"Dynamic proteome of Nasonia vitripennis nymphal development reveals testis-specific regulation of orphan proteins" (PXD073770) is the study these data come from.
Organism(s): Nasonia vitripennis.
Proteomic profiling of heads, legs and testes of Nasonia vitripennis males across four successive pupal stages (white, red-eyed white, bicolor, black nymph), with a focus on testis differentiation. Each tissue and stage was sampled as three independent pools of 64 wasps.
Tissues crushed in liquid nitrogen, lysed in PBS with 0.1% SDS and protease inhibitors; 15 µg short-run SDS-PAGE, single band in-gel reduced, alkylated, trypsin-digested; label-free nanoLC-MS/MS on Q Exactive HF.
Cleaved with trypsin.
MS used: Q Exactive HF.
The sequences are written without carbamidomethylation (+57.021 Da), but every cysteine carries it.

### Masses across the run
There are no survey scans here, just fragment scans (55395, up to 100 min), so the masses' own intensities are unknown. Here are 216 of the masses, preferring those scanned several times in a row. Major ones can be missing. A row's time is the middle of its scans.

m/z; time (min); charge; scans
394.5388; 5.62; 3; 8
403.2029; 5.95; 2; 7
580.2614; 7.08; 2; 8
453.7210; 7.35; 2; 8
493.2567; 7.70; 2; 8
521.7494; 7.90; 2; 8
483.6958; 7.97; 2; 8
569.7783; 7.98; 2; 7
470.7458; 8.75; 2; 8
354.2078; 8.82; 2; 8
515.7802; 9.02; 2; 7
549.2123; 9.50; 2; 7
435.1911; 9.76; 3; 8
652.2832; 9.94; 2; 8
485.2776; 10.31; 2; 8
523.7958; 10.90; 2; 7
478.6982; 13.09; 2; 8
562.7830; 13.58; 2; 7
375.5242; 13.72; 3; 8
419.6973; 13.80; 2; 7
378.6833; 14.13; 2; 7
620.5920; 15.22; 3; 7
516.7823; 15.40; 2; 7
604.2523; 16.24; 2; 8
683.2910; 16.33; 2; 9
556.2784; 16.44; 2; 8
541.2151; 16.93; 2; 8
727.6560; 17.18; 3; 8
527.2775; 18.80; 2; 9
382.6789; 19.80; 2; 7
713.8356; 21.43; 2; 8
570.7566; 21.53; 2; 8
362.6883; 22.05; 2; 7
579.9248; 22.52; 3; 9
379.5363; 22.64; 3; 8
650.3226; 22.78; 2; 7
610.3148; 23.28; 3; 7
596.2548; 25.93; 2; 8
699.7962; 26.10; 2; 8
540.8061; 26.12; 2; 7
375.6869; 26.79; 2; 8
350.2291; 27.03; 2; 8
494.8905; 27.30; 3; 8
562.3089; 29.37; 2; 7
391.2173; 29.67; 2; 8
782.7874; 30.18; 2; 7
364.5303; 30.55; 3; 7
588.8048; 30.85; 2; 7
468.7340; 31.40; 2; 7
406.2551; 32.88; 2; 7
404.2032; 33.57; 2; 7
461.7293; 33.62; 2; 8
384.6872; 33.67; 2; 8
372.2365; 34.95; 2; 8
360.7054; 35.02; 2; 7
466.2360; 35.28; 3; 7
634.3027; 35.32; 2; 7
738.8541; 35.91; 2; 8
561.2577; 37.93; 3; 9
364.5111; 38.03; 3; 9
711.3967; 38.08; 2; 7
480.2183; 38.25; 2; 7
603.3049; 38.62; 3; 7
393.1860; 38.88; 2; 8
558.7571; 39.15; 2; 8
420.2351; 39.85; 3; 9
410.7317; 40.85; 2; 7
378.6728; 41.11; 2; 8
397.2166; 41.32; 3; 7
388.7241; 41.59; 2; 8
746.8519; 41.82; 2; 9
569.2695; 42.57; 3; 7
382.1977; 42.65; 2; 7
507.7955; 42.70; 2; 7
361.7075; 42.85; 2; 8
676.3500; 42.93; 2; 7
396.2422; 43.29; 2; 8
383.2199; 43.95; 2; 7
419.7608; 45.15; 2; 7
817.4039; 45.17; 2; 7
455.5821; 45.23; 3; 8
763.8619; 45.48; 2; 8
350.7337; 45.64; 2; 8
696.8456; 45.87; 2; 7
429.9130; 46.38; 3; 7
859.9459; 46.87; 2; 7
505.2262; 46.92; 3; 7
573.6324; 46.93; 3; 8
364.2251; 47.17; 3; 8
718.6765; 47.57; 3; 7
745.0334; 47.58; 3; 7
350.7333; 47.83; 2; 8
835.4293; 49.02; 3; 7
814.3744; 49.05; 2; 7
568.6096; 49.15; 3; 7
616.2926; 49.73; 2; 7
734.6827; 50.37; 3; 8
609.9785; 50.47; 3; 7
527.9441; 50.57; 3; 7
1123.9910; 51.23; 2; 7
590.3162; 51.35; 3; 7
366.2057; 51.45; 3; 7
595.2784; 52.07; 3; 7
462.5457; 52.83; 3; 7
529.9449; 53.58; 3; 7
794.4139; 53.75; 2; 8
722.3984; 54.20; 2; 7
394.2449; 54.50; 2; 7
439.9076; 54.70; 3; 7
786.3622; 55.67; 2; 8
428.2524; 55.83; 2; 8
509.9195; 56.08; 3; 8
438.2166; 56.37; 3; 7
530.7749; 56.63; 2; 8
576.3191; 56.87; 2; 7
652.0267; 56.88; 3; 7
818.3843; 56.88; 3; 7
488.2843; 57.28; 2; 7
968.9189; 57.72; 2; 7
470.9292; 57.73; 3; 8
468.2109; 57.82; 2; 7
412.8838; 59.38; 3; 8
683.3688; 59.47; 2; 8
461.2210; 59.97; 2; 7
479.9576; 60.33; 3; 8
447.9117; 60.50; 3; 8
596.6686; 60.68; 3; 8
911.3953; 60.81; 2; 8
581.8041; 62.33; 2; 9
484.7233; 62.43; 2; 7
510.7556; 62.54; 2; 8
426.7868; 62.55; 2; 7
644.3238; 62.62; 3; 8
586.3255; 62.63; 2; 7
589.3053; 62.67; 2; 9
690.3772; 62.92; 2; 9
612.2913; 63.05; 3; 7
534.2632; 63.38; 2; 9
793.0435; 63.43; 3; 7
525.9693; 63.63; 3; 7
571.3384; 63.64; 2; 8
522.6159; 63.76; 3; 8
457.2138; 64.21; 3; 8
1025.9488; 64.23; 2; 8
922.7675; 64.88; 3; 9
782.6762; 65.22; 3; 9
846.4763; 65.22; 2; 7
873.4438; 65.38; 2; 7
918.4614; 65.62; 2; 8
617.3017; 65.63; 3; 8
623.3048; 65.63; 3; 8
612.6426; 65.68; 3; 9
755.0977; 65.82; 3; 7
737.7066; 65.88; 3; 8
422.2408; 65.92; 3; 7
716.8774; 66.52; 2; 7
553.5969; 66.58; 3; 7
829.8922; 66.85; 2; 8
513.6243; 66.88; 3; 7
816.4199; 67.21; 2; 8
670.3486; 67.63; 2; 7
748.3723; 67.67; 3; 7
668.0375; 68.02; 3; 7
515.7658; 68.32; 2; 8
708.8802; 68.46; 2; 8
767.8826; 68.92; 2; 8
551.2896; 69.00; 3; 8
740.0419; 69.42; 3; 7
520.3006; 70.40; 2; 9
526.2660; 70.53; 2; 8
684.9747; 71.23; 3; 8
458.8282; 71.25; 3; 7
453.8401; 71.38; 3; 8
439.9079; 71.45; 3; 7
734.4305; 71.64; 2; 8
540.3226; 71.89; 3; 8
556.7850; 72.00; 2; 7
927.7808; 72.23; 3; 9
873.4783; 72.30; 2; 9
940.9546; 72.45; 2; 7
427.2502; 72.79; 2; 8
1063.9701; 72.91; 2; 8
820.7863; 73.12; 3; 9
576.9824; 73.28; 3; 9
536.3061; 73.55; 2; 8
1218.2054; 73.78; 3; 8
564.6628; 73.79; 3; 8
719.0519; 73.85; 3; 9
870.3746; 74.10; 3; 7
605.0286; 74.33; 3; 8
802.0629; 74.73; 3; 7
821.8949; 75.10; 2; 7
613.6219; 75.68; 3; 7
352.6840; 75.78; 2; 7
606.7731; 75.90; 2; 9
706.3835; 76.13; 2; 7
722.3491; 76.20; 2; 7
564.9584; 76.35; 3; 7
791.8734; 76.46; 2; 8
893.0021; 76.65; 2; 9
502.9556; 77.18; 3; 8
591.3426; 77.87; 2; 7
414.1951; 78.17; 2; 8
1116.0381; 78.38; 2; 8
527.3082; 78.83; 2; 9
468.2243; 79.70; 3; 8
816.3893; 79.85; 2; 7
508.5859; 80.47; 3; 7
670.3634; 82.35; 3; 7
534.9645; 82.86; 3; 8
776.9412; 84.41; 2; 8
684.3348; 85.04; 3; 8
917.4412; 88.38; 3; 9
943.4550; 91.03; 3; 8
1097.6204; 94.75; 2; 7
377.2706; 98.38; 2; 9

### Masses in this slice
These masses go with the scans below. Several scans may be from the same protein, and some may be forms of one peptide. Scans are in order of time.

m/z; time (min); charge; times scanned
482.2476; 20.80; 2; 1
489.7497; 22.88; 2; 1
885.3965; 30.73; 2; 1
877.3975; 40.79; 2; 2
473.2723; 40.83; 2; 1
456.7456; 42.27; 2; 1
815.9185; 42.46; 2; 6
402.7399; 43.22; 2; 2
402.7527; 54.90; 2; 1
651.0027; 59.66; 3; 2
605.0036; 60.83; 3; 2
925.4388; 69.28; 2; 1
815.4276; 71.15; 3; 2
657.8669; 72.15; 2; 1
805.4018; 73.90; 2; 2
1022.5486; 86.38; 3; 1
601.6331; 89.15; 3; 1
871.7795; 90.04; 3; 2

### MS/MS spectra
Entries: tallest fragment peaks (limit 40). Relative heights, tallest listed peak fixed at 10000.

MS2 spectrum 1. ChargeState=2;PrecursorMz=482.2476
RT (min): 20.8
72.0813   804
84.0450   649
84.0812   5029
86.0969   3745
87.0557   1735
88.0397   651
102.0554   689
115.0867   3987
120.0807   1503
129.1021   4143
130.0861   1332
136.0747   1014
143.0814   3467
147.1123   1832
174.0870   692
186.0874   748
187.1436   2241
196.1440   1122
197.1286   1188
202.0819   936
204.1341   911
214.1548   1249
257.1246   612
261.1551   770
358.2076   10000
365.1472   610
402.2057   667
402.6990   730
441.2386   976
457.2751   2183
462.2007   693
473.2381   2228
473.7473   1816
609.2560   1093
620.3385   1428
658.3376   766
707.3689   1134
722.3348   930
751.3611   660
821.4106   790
Proposed peptide: AANSYVPGGK
Confidence: 99%
Protein: Fatty acid synthase (100121447, A0A7M7GC03)
Assignments: {"72.0813": "imm. V", "84.0812": "imm. K-NH3", "87.0557": "imm. N", "115.0867": "a2", "129.1021": "y1-H2O", "130.0861": "y1-NH3", "136.0747": "imm. Y", "143.0814": "b2", "147.1123": "y1", "174.0870": "internal NS-CO", "186.0874": "internal AN", "197.1286": "internal VP", "202.0819": "internal NS", "204.1341": "y2", "257.1246": "b3", "261.1551": "y3", "358.2076": "y4", "365.1472": "internal NSY", "402.2057": "y8-H2O²⁺", "402.6990": "y8-NH3²⁺", "457.2751": "y5", "473.2381": "prec-H2O²⁺", "620.3385": "y6", "707.3689": "y7", "821.4106": "y8"}

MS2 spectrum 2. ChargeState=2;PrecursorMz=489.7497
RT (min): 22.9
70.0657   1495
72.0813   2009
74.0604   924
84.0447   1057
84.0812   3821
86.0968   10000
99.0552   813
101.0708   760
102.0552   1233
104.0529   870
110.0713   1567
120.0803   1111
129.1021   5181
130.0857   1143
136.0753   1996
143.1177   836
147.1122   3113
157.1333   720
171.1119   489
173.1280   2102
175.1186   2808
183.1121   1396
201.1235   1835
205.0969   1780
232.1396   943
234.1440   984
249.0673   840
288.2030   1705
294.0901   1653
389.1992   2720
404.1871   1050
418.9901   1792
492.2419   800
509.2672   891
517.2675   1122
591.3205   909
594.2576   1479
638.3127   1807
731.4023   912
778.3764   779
Proposed peptide: ISAIADCTK
Confidence: 90%
Protein: Tetratricopeptide repeat protein 1 (A0A7M7QUZ1)
Assignments: {"74.0604": "imm. T", "84.0812": "imm. K-NH3", "86.0968": "imm. L/I", "129.1021": "y1-H2O", "130.0857": "y1-NH3", "147.1122": "y1", "173.1280": "a2", "183.1121": "b2-H2O", "201.1235": "b2", "594.2576": "y5", "778.3764": "y7"}

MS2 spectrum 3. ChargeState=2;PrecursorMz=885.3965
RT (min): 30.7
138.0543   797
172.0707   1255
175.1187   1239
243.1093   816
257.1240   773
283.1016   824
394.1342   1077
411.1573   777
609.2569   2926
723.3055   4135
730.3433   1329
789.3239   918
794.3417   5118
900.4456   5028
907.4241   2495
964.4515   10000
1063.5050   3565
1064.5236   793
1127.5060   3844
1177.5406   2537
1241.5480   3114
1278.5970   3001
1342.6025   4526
Proposed peptide: GNAGQTNYGLANSAM[+15.9949]ER
Confidence: 99%
Protein: Fatty acid synthase (100121447, A0A7M7GC03)
Assignments: {"172.0707": "b2", "175.1187": "y1", "243.1093": "b3", "257.1240": "internal AGQ", "283.1016": "b4-NH3", "411.1573": "b5-NH3", "609.2569": "y5", "723.3055": "y6", "730.3433": "y7-CH4SO", "789.3239": "b8-NH3", "794.3417": "y7", "900.4456": "y9-CH4SO", "907.4241": "y8", "964.4515": "y9", "1063.5050": "y10-CH4SO", "1127.5060": "y10", "1241.5480": "y11", "1278.5970": "y12-CH4SO", "1342.6025": "y12"}

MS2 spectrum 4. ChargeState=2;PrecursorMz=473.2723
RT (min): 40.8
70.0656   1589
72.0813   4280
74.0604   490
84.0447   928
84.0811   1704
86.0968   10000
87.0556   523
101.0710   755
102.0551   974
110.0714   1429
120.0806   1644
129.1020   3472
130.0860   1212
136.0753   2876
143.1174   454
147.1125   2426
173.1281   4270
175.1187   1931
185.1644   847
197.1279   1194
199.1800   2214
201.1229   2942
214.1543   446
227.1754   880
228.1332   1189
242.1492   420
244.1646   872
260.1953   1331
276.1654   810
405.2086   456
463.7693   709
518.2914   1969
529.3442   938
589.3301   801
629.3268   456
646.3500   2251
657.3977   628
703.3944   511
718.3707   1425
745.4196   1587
Proposed peptide: SLVQLETR
Confidence: 99%
Protein: Fatty acid synthase (100121447, A0A7M7GC03)
Assignments: {"72.0813": "imm. V", "74.0604": "imm. T", "84.0447": "imm. E-H2O", "86.0968": "imm. L/I", "101.0710": "imm. Q", "102.0551": "imm. E", "173.1281": "a2", "175.1187": "y1", "201.1229": "b2", "214.1543": "internal QL-CO", "228.1332": "internal VQ", "242.1492": "internal QL", "276.1654": "y2", "405.2086": "y3", "518.2914": "y4", "629.3268": "y5-NH3", "646.3500": "y5", "745.4196": "y6"}

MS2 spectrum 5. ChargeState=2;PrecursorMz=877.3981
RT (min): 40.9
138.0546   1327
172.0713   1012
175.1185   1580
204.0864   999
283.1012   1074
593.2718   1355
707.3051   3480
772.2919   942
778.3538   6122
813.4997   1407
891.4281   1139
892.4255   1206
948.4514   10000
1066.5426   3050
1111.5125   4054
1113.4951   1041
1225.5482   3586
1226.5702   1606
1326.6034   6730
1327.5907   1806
Relative to scan 3, this peptide measures about 16.00 Da lighter. Shared peaks include that scan's b2 and y1. Moved by the same mass: scan 3's y5 to 593.2718, y6 to 707.3051, y7 to 778.3538, y8 to 891.4281, y9 to 948.4514.
Proposed peptide: GNAGQTNYGLANSAMER
Confidence: 99%
Protein: Fatty acid synthase (100121447, A0A7M7GC03)
Assignments: {"172.0713": "b2", "175.1185": "y1", "283.1012": "b4-NH3", "593.2718": "y5", "707.3051": "y6", "778.3538": "y7", "891.4281": "y8", "892.4255": "y8 M+1", "948.4514": "y9", "1111.5125": "y10", "1225.5482": "y11", "1326.6034": "y12"}

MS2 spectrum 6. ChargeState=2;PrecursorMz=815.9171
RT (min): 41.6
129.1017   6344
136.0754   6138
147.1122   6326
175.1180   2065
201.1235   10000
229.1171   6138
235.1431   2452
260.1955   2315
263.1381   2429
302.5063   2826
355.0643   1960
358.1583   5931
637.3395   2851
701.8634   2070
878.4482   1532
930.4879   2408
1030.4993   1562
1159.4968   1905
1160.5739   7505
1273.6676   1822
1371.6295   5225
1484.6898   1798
Proposed peptide: DLELTEEQRQELK
Confidence: 99%
Protein: Tetratricopeptide repeat protein 1 (A0A7M7QUZ1)
Assignments: {"129.1017": "y1-H2O", "147.1122": "y1", "201.1235": "a2", "229.1171": "b2", "260.1955": "y2", "358.1583": "b3", "637.3395": "y10²⁺", "701.8634": "y11²⁺", "930.4879": "y7", "1160.5739": "y9", "1273.6676": "y10", "1371.6295": "b11"}

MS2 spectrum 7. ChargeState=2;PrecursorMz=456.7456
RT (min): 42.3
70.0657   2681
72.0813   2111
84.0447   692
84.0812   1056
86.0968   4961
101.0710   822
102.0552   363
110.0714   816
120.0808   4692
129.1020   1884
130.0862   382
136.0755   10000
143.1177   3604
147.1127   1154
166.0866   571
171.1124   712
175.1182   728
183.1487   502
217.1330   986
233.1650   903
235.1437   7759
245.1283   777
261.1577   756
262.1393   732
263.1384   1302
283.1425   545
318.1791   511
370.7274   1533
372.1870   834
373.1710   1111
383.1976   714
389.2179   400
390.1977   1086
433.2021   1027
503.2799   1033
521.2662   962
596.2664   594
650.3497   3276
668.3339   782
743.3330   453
Proposed peptide: YVFIQDK
Confidence: 99%
Protein: Fatty acid synthase (100121447, A0A7M7GC03)
Assignments: {"72.0813": "imm. V", "84.0447": "imm. Q-NH3", "84.0812": "imm. K-NH3", "86.0968": "imm. L/I", "101.0710": "imm. Q", "120.0808": "imm. F", "129.1020": "y1-H2O", "130.0862": "y1-NH3", "136.0755": "imm. Y", "147.1127": "y1", "233.1650": "internal FI-CO", "235.1437": "a2", "245.1283": "b2-H2O", "261.1577": "internal FI", "262.1393": "y2", "263.1384": "b2", "372.1870": "y3-H2O", "373.1710": "y3-NH3", "389.2179": "internal FIQ", "390.1977": "y3", "503.2799": "y4", "650.3497": "y5"}

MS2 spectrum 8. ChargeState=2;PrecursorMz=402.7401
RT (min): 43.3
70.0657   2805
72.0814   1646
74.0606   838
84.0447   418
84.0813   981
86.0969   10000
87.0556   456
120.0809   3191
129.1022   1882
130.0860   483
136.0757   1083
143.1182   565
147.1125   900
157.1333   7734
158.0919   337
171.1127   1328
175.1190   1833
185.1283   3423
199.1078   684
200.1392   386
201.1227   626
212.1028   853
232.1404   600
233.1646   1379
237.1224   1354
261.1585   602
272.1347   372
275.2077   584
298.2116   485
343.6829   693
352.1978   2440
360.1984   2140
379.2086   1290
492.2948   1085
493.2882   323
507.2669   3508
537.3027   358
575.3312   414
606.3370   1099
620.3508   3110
Proposed peptide: AILFANR
Confidence: 98%
Protein: Tetratricopeptide repeat protein 1 (A0A7M7QUZ1)
Assignments: {"86.0969": "imm. L/I", "87.0556": "imm. N", "120.0809": "imm. F", "157.1333": "a2", "158.0919": "y1-NH3", "175.1190": "y1", "185.1283": "b2", "233.1646": "internal LF-CO", "261.1585": "internal LF", "272.1347": "y2-NH3", "298.2116": "b3", "360.1984": "y3", "507.2669": "y4", "620.3508": "y5"}

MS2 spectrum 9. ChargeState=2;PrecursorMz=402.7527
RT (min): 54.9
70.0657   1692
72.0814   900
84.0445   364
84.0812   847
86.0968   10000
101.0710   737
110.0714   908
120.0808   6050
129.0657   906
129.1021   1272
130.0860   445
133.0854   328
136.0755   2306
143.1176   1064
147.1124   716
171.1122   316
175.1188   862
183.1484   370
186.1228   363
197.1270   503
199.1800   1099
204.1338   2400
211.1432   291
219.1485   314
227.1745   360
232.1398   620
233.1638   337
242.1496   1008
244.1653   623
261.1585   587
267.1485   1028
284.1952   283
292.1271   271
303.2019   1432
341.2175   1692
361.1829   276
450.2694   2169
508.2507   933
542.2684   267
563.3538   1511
Proposed peptide: AGLIFVGK
Confidence: 99%
Protein: Fatty acid synthase (100121447, A0A7M7GC03)
Assignments: {"72.0814": "imm. V", "84.0812": "imm. K-NH3", "86.0968": "imm. L/I", "101.0710": "a2", "120.0808": "imm. F", "129.0657": "b2", "129.1021": "y1-H2O", "130.0860": "y1-NH3", "143.1176": "internal GL-CO", "147.1124": "y1", "171.1122": "internal GL", "186.1228": "y2-H2O", "199.1800": "internal LI-CO", "204.1338": "y2", "227.1745": "internal LI", "233.1638": "internal IF-CO", "242.1496": "b3", "261.1585": "internal IF", "284.1952": "internal GLI", "303.2019": "y3", "450.2694": "y4", "563.3538": "y5"}

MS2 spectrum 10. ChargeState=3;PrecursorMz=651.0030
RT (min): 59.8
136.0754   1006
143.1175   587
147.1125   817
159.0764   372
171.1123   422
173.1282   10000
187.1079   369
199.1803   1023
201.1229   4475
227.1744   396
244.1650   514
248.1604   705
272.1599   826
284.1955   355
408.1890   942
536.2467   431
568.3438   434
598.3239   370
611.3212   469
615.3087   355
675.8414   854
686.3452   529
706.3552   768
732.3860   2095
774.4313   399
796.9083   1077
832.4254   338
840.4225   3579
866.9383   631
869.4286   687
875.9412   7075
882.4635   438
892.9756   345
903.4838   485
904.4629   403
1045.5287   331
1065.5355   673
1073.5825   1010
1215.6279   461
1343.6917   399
Proposed peptide: SLASEIERPVYGLQCTK
Confidence: 99%
Protein: Fatty acid synthase (100121447, A0A7M7GC03)
Assignments: {"136.0754": "imm. Y", "143.1175": "internal GL-CO", "147.1125": "y1", "159.0764": "internal AS", "171.1123": "internal GL", "173.1282": "a2", "201.1229": "b2", "244.1650": "a3", "248.1604": "y2", "272.1599": "b3", "408.1890": "y3", "536.2467": "y4", "611.3212": "y10²⁺", "675.8414": "y11²⁺", "706.3552": "y6", "732.3860": "y12²⁺", "796.9083": "y13²⁺", "840.4225": "y14²⁺", "866.9383": "y15-H2O²⁺", "875.9412": "y15²⁺", "1065.5355": "y9"}

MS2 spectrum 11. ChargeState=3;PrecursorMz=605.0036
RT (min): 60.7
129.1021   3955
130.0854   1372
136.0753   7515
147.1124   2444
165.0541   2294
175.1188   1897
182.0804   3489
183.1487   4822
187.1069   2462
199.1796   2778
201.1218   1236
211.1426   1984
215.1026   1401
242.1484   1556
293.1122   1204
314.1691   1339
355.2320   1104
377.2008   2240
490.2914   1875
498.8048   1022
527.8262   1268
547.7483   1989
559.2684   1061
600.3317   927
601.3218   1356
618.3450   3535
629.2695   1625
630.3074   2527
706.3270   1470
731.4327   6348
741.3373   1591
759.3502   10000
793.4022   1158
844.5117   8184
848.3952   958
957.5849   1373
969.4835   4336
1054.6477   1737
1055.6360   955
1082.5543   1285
Proposed peptide: KAEETAEPIIIQITEK
Confidence: 99%
Protein: Fatty acid synthase (100121447, A0A7M7GC03)
Assignments: {"129.1021": "y1-H2O", "130.0854": "y1-NH3", "147.1124": "y1", "183.1487": "internal PI-CO", "211.1426": "internal PI", "242.1484": "internal IQ", "355.2320": "internal IIQ", "377.2008": "y3", "490.2914": "y4", "527.8262": "y9²⁺", "559.2684": "b5", "600.3317": "y5-H2O", "601.3218": "y5-NH3", "618.3450": "y5", "630.3074": "b6", "731.4327": "y6", "741.3373": "b7-H2O", "759.3502": "b7", "844.5117": "y7", "957.5849": "y8", "969.4835": "b9", "1054.6477": "y9", "1082.5543": "b10"}

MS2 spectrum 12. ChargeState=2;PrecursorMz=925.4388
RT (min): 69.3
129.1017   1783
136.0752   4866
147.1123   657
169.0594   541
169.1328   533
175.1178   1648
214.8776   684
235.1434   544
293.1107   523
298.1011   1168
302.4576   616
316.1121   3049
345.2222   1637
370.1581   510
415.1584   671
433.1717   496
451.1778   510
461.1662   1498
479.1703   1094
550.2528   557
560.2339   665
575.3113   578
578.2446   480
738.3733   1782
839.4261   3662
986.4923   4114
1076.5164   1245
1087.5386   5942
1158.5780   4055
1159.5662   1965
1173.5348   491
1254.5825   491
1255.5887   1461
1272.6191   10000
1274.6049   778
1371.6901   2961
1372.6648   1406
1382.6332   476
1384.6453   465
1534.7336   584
Proposed peptide: EGEYVNATFTYTEGLR
Confidence: 90%
Protein: Tetratricopeptide repeat protein 1 (A0A7M7QUZ1)
Assignments: {"136.0752": "imm. Y", "169.0594": "b2-H2O", "175.1178": "y1", "293.1107": "internal EY", "298.1011": "b3-H2O", "316.1121": "b3", "345.2222": "y3", "451.1778": "a4", "461.1662": "b4-H2O", "479.1703": "b4", "560.2339": "b5-H2O", "575.3113": "y5", "578.2446": "b5", "738.3733": "y6", "839.4261": "y7", "986.4923": "y8", "1087.5386": "y9", "1158.5780": "y10", "1255.5887": "y11-NH3", "1272.6191": "y11", "1371.6901": "y12", "1534.7336": "y13"}

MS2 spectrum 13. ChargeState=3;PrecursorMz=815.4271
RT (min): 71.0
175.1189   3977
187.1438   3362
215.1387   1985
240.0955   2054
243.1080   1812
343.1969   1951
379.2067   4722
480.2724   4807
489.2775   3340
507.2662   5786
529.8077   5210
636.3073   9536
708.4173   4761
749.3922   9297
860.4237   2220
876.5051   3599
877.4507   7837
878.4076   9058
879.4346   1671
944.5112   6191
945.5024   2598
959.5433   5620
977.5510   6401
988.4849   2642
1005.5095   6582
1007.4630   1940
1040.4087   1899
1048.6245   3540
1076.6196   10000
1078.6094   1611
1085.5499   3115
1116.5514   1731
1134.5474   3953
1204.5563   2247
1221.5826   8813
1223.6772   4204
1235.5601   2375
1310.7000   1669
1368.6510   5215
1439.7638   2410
Proposed peptide: NGAVRPLPATVFSEQQIEQGFR
Confidence: 99%
Protein: Fatty acid synthase (100121447, A0A7M7GC03)
Assignments: {"175.1189": "y1", "243.1080": "b3", "379.2067": "y3", "480.2724": "b5-H2O", "489.2775": "b10²⁺", "507.2662": "y4", "529.8077": "b11-H2O²⁺", "636.3073": "y5", "708.4173": "b7", "749.3922": "y6", "860.4237": "y7-NH3", "876.5051": "b9", "877.4507": "y7", "959.5433": "b10-H2O", "977.5510": "b10", "988.4849": "y8-NH3", "1005.5095": "y8", "1048.6245": "a11", "1076.6196": "b11", "1116.5514": "y9-H2O", "1134.5474": "y9", "1204.5563": "y10-NH3", "1221.5826": "y10", "1223.6772": "b12", "1368.6510": "y11", "1439.7638": "b14"}

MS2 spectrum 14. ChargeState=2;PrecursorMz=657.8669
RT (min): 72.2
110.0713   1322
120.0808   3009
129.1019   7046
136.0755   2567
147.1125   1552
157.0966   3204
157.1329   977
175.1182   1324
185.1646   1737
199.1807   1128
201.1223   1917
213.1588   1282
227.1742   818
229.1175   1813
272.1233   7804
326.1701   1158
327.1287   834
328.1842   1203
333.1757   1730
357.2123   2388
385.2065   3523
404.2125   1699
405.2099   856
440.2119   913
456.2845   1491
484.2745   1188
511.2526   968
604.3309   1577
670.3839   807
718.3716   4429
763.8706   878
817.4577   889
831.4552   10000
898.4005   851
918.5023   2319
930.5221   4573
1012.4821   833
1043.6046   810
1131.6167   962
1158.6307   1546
Proposed peptide: GVDLVLNSLAGEK
Confidence: 99%
Protein: Fatty acid synthase (100121447, A0A7M7GC03)
Assignments: {"129.1019": "a2", "147.1125": "y1", "157.0966": "b2", "185.1646": "internal LV-CO", "201.1223": "internal SL", "213.1588": "internal LV", "229.1175": "internal DL", "272.1233": "b3", "328.1842": "internal VDL", "333.1757": "y3", "357.2123": "a4", "385.2065": "b4", "404.2125": "y4", "484.2745": "b5", "604.3309": "y6", "718.3716": "y7", "831.4552": "y8", "930.5221": "y9", "1043.6046": "y10", "1158.6307": "y11"}

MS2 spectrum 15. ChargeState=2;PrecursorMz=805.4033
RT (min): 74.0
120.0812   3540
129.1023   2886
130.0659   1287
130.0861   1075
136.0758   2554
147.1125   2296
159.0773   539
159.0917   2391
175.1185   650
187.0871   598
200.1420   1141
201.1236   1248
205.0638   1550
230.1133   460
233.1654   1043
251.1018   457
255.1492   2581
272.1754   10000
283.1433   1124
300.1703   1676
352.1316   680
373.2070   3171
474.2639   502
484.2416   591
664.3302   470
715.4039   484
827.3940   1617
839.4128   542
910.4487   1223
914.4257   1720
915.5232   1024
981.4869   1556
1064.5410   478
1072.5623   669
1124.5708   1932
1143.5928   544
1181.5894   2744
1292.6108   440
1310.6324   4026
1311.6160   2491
Proposed peptide: WIEGPLSYYQPEK
Confidence: 90%
Protein: Fatty acid synthase (100121447, A0A7M7GC03)
Assignments: {"129.1023": "y1-H2O", "130.0861": "y1-NH3", "136.0758": "imm. Y", "147.1125": "y1", "159.0917": "imm. W", "201.1236": "internal LS", "251.1018": "internal SY", "272.1754": "a2", "300.1703": "b2", "373.2070": "y3", "484.2416": "y4-NH3", "664.3302": "y5", "827.3940": "y6", "914.4257": "y7", "1124.5708": "y9", "1181.5894": "y10", "1292.6108": "y11-H2O", "1310.6324": "y11"}

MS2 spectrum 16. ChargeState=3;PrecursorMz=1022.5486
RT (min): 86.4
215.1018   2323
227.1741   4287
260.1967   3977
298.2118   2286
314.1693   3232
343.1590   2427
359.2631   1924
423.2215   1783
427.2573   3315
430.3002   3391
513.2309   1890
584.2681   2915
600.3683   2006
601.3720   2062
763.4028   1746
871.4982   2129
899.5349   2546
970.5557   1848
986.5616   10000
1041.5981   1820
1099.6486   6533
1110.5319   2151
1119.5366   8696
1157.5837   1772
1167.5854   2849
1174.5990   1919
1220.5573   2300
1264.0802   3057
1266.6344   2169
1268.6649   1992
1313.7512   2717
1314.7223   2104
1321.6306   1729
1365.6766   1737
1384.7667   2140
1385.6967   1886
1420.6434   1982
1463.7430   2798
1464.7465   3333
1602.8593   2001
Proposed peptide: DVQTSAVGQDLHLVFAADVLSNNQIAVLK
Confidence: 90%
Protein: Fatty acid synthase (100121447, A0A7M7GC03)
Assignments: {"215.1018": "b2", "260.1967": "y2", "343.1590": "b3", "359.2631": "y3", "430.3002": "y4", "513.2309": "b5-H2O", "584.2681": "b6-H2O", "899.5349": "y8", "986.5616": "y9", "1099.6486": "y10", "1313.7512": "y12", "1384.7667": "y13", "1463.7430": "b14", "1464.7465": "b14 M+1", "1602.8593": "y15"}

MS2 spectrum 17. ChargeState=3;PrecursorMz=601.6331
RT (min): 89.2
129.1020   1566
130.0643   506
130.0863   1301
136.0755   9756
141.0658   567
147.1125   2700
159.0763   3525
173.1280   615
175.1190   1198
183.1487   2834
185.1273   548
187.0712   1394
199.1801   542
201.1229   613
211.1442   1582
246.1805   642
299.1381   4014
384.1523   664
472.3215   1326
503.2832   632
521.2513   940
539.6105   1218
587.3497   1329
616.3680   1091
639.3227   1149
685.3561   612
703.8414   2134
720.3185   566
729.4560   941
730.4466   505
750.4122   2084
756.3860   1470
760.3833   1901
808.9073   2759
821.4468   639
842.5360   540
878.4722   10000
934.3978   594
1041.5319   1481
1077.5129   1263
Proposed peptide: DAPLESIGELAEFYVK + a sodium ion in place of a proton (+21.982 Da) (site open)
Confidence: 90%
Protein: Fatty acid synthase (100121447, A0A7M7GC03)
Assignments: {"129.1020": "y1-H2O", "130.0863": "y1-NH3", "136.0755": "imm. Y", "147.1125": "y1", "159.0763": "a2", "173.1280": "internal SI-CO", "183.1487": "internal PL-CO", "185.1273": "internal LA", "187.0712": "b2", "201.1229": "internal SI", "211.1442": "internal PL", "246.1805": "y2", "539.6105": "y14³⁺", "639.3227": "y11²⁺", "685.3561": "y5", "703.8414": "y12²⁺", "756.3860": "y6", "760.3833": "y13²⁺", "808.9073": "y14²⁺", "934.3978": "b9", "1077.5129": "y9"}

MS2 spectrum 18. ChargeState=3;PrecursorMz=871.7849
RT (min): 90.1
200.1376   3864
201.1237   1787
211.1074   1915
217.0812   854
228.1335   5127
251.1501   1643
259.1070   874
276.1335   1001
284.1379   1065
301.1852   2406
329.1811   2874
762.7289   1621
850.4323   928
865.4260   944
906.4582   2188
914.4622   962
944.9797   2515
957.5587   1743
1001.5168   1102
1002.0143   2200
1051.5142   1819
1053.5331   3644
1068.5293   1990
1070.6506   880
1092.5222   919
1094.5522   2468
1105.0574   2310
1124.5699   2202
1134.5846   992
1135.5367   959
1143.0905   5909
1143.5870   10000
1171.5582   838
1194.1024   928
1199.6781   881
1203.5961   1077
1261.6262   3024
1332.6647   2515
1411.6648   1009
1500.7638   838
Proposed peptide: NLTPWISNELLAHAFGVFGELER
Confidence: 90%
Protein: RRM domain-containing protein (A0A7M7QUH8)
Assignments: {"200.1376": "a2", "201.1237": "internal IS", "211.1074": "b2-NH3", "228.1335": "b2", "276.1335": "internal AFG", "284.1379": "internal PW", "301.1852": "a3", "329.1811": "b3", "906.4582": "y8", "944.9797": "y17²⁺", "1001.5168": "y18²⁺", "1002.0143": "y18²⁺ M+1", "1053.5331": "y9", "1094.5522": "y19²⁺", "1124.5699": "y10", "1143.0905": "y20²⁺", "1143.5870": "y20²⁺ M+1", "1261.6262": "y11", "1332.6647": "y12"}

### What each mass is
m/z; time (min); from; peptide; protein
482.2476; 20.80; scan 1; AANSYVPGGK; Fatty acid synthase (A0A7M7GC03)
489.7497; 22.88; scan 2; ISAIADCTK; Tetratricopeptide repeat protein 1 (A0A7M7QUZ1)
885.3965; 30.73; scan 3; GNAGQTNYGLANSAM[+15.9949]ER; Fatty acid synthase (A0A7M7GC03)
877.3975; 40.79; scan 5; GNAGQTNYGLANSAMER; Fatty acid synthase (A0A7M7GC03)
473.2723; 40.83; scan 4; SLVQLETR; Fatty acid synthase (A0A7M7GC03)
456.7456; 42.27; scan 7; YVFIQDK; Fatty acid synthase (A0A7M7GC03)
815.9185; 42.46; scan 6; DLELTEEQRQELK; Tetratricopeptide repeat protein 1 (A0A7M7QUZ1)
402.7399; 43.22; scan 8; AILFANR; Tetratricopeptide repeat protein 1 (A0A7M7QUZ1)
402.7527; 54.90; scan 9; AGLIFVGK; Fatty acid synthase (A0A7M7GC03)
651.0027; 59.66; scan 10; SLASEIERPVYGLQCTK; Fatty acid synthase (A0A7M7GC03)
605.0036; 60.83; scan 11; KAEETAEPIIIQITEK; Fatty acid synthase (A0A7M7GC03)
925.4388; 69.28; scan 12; EGEYVNATFTYTEGLR; Tetratricopeptide repeat protein 1 (A0A7M7QUZ1)
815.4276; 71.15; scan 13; NGAVRPLPATVFSEQQIEQGFR; Fatty acid synthase (A0A7M7GC03)
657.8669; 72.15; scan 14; GVDLVLNSLAGEK; Fatty acid synthase (A0A7M7GC03)
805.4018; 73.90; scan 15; WIEGPLSYYQPEK; Fatty acid synthase (A0A7M7GC03)
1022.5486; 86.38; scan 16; DVQTSAVGQDLHLVFAADVLSNNQIAVLK; Fatty acid synthase (A0A7M7GC03)
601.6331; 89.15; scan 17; DAPLESIGELAEFYVK and a sodium ion in place of a proton (+21.982 Da), position not fixed by the fragments; Fatty acid synthase (A0A7M7GC03)
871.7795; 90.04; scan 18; NLTPWISNELLAHAFGVFGELER; RRM domain-containing protein (A0A7M7QUH8)

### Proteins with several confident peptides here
- Scans 1, 3, 4, 5, 7, 9, 10, 11, 13, 14, 15, 16 and 17: 12 peptides of Fatty acid synthase (100121447, A0A7M7GC03). These scans cover residues 1233-1261, 1289-1296, 1309-1324, 1376-1382, 1449-1461, 1644-1656, 1724-1745, 1930-1946, 2134-2141, 2163-2195 and 2331-2340 of its 2398 residues.
- Scans 2, 6, 8 and 12: 4 peptides of Tetratricopeptide repeat protein 1 (A0A7M7QUZ1). These scans cover residues 86-98, 114-129, 140-146 and 158-166 of its 275 residues.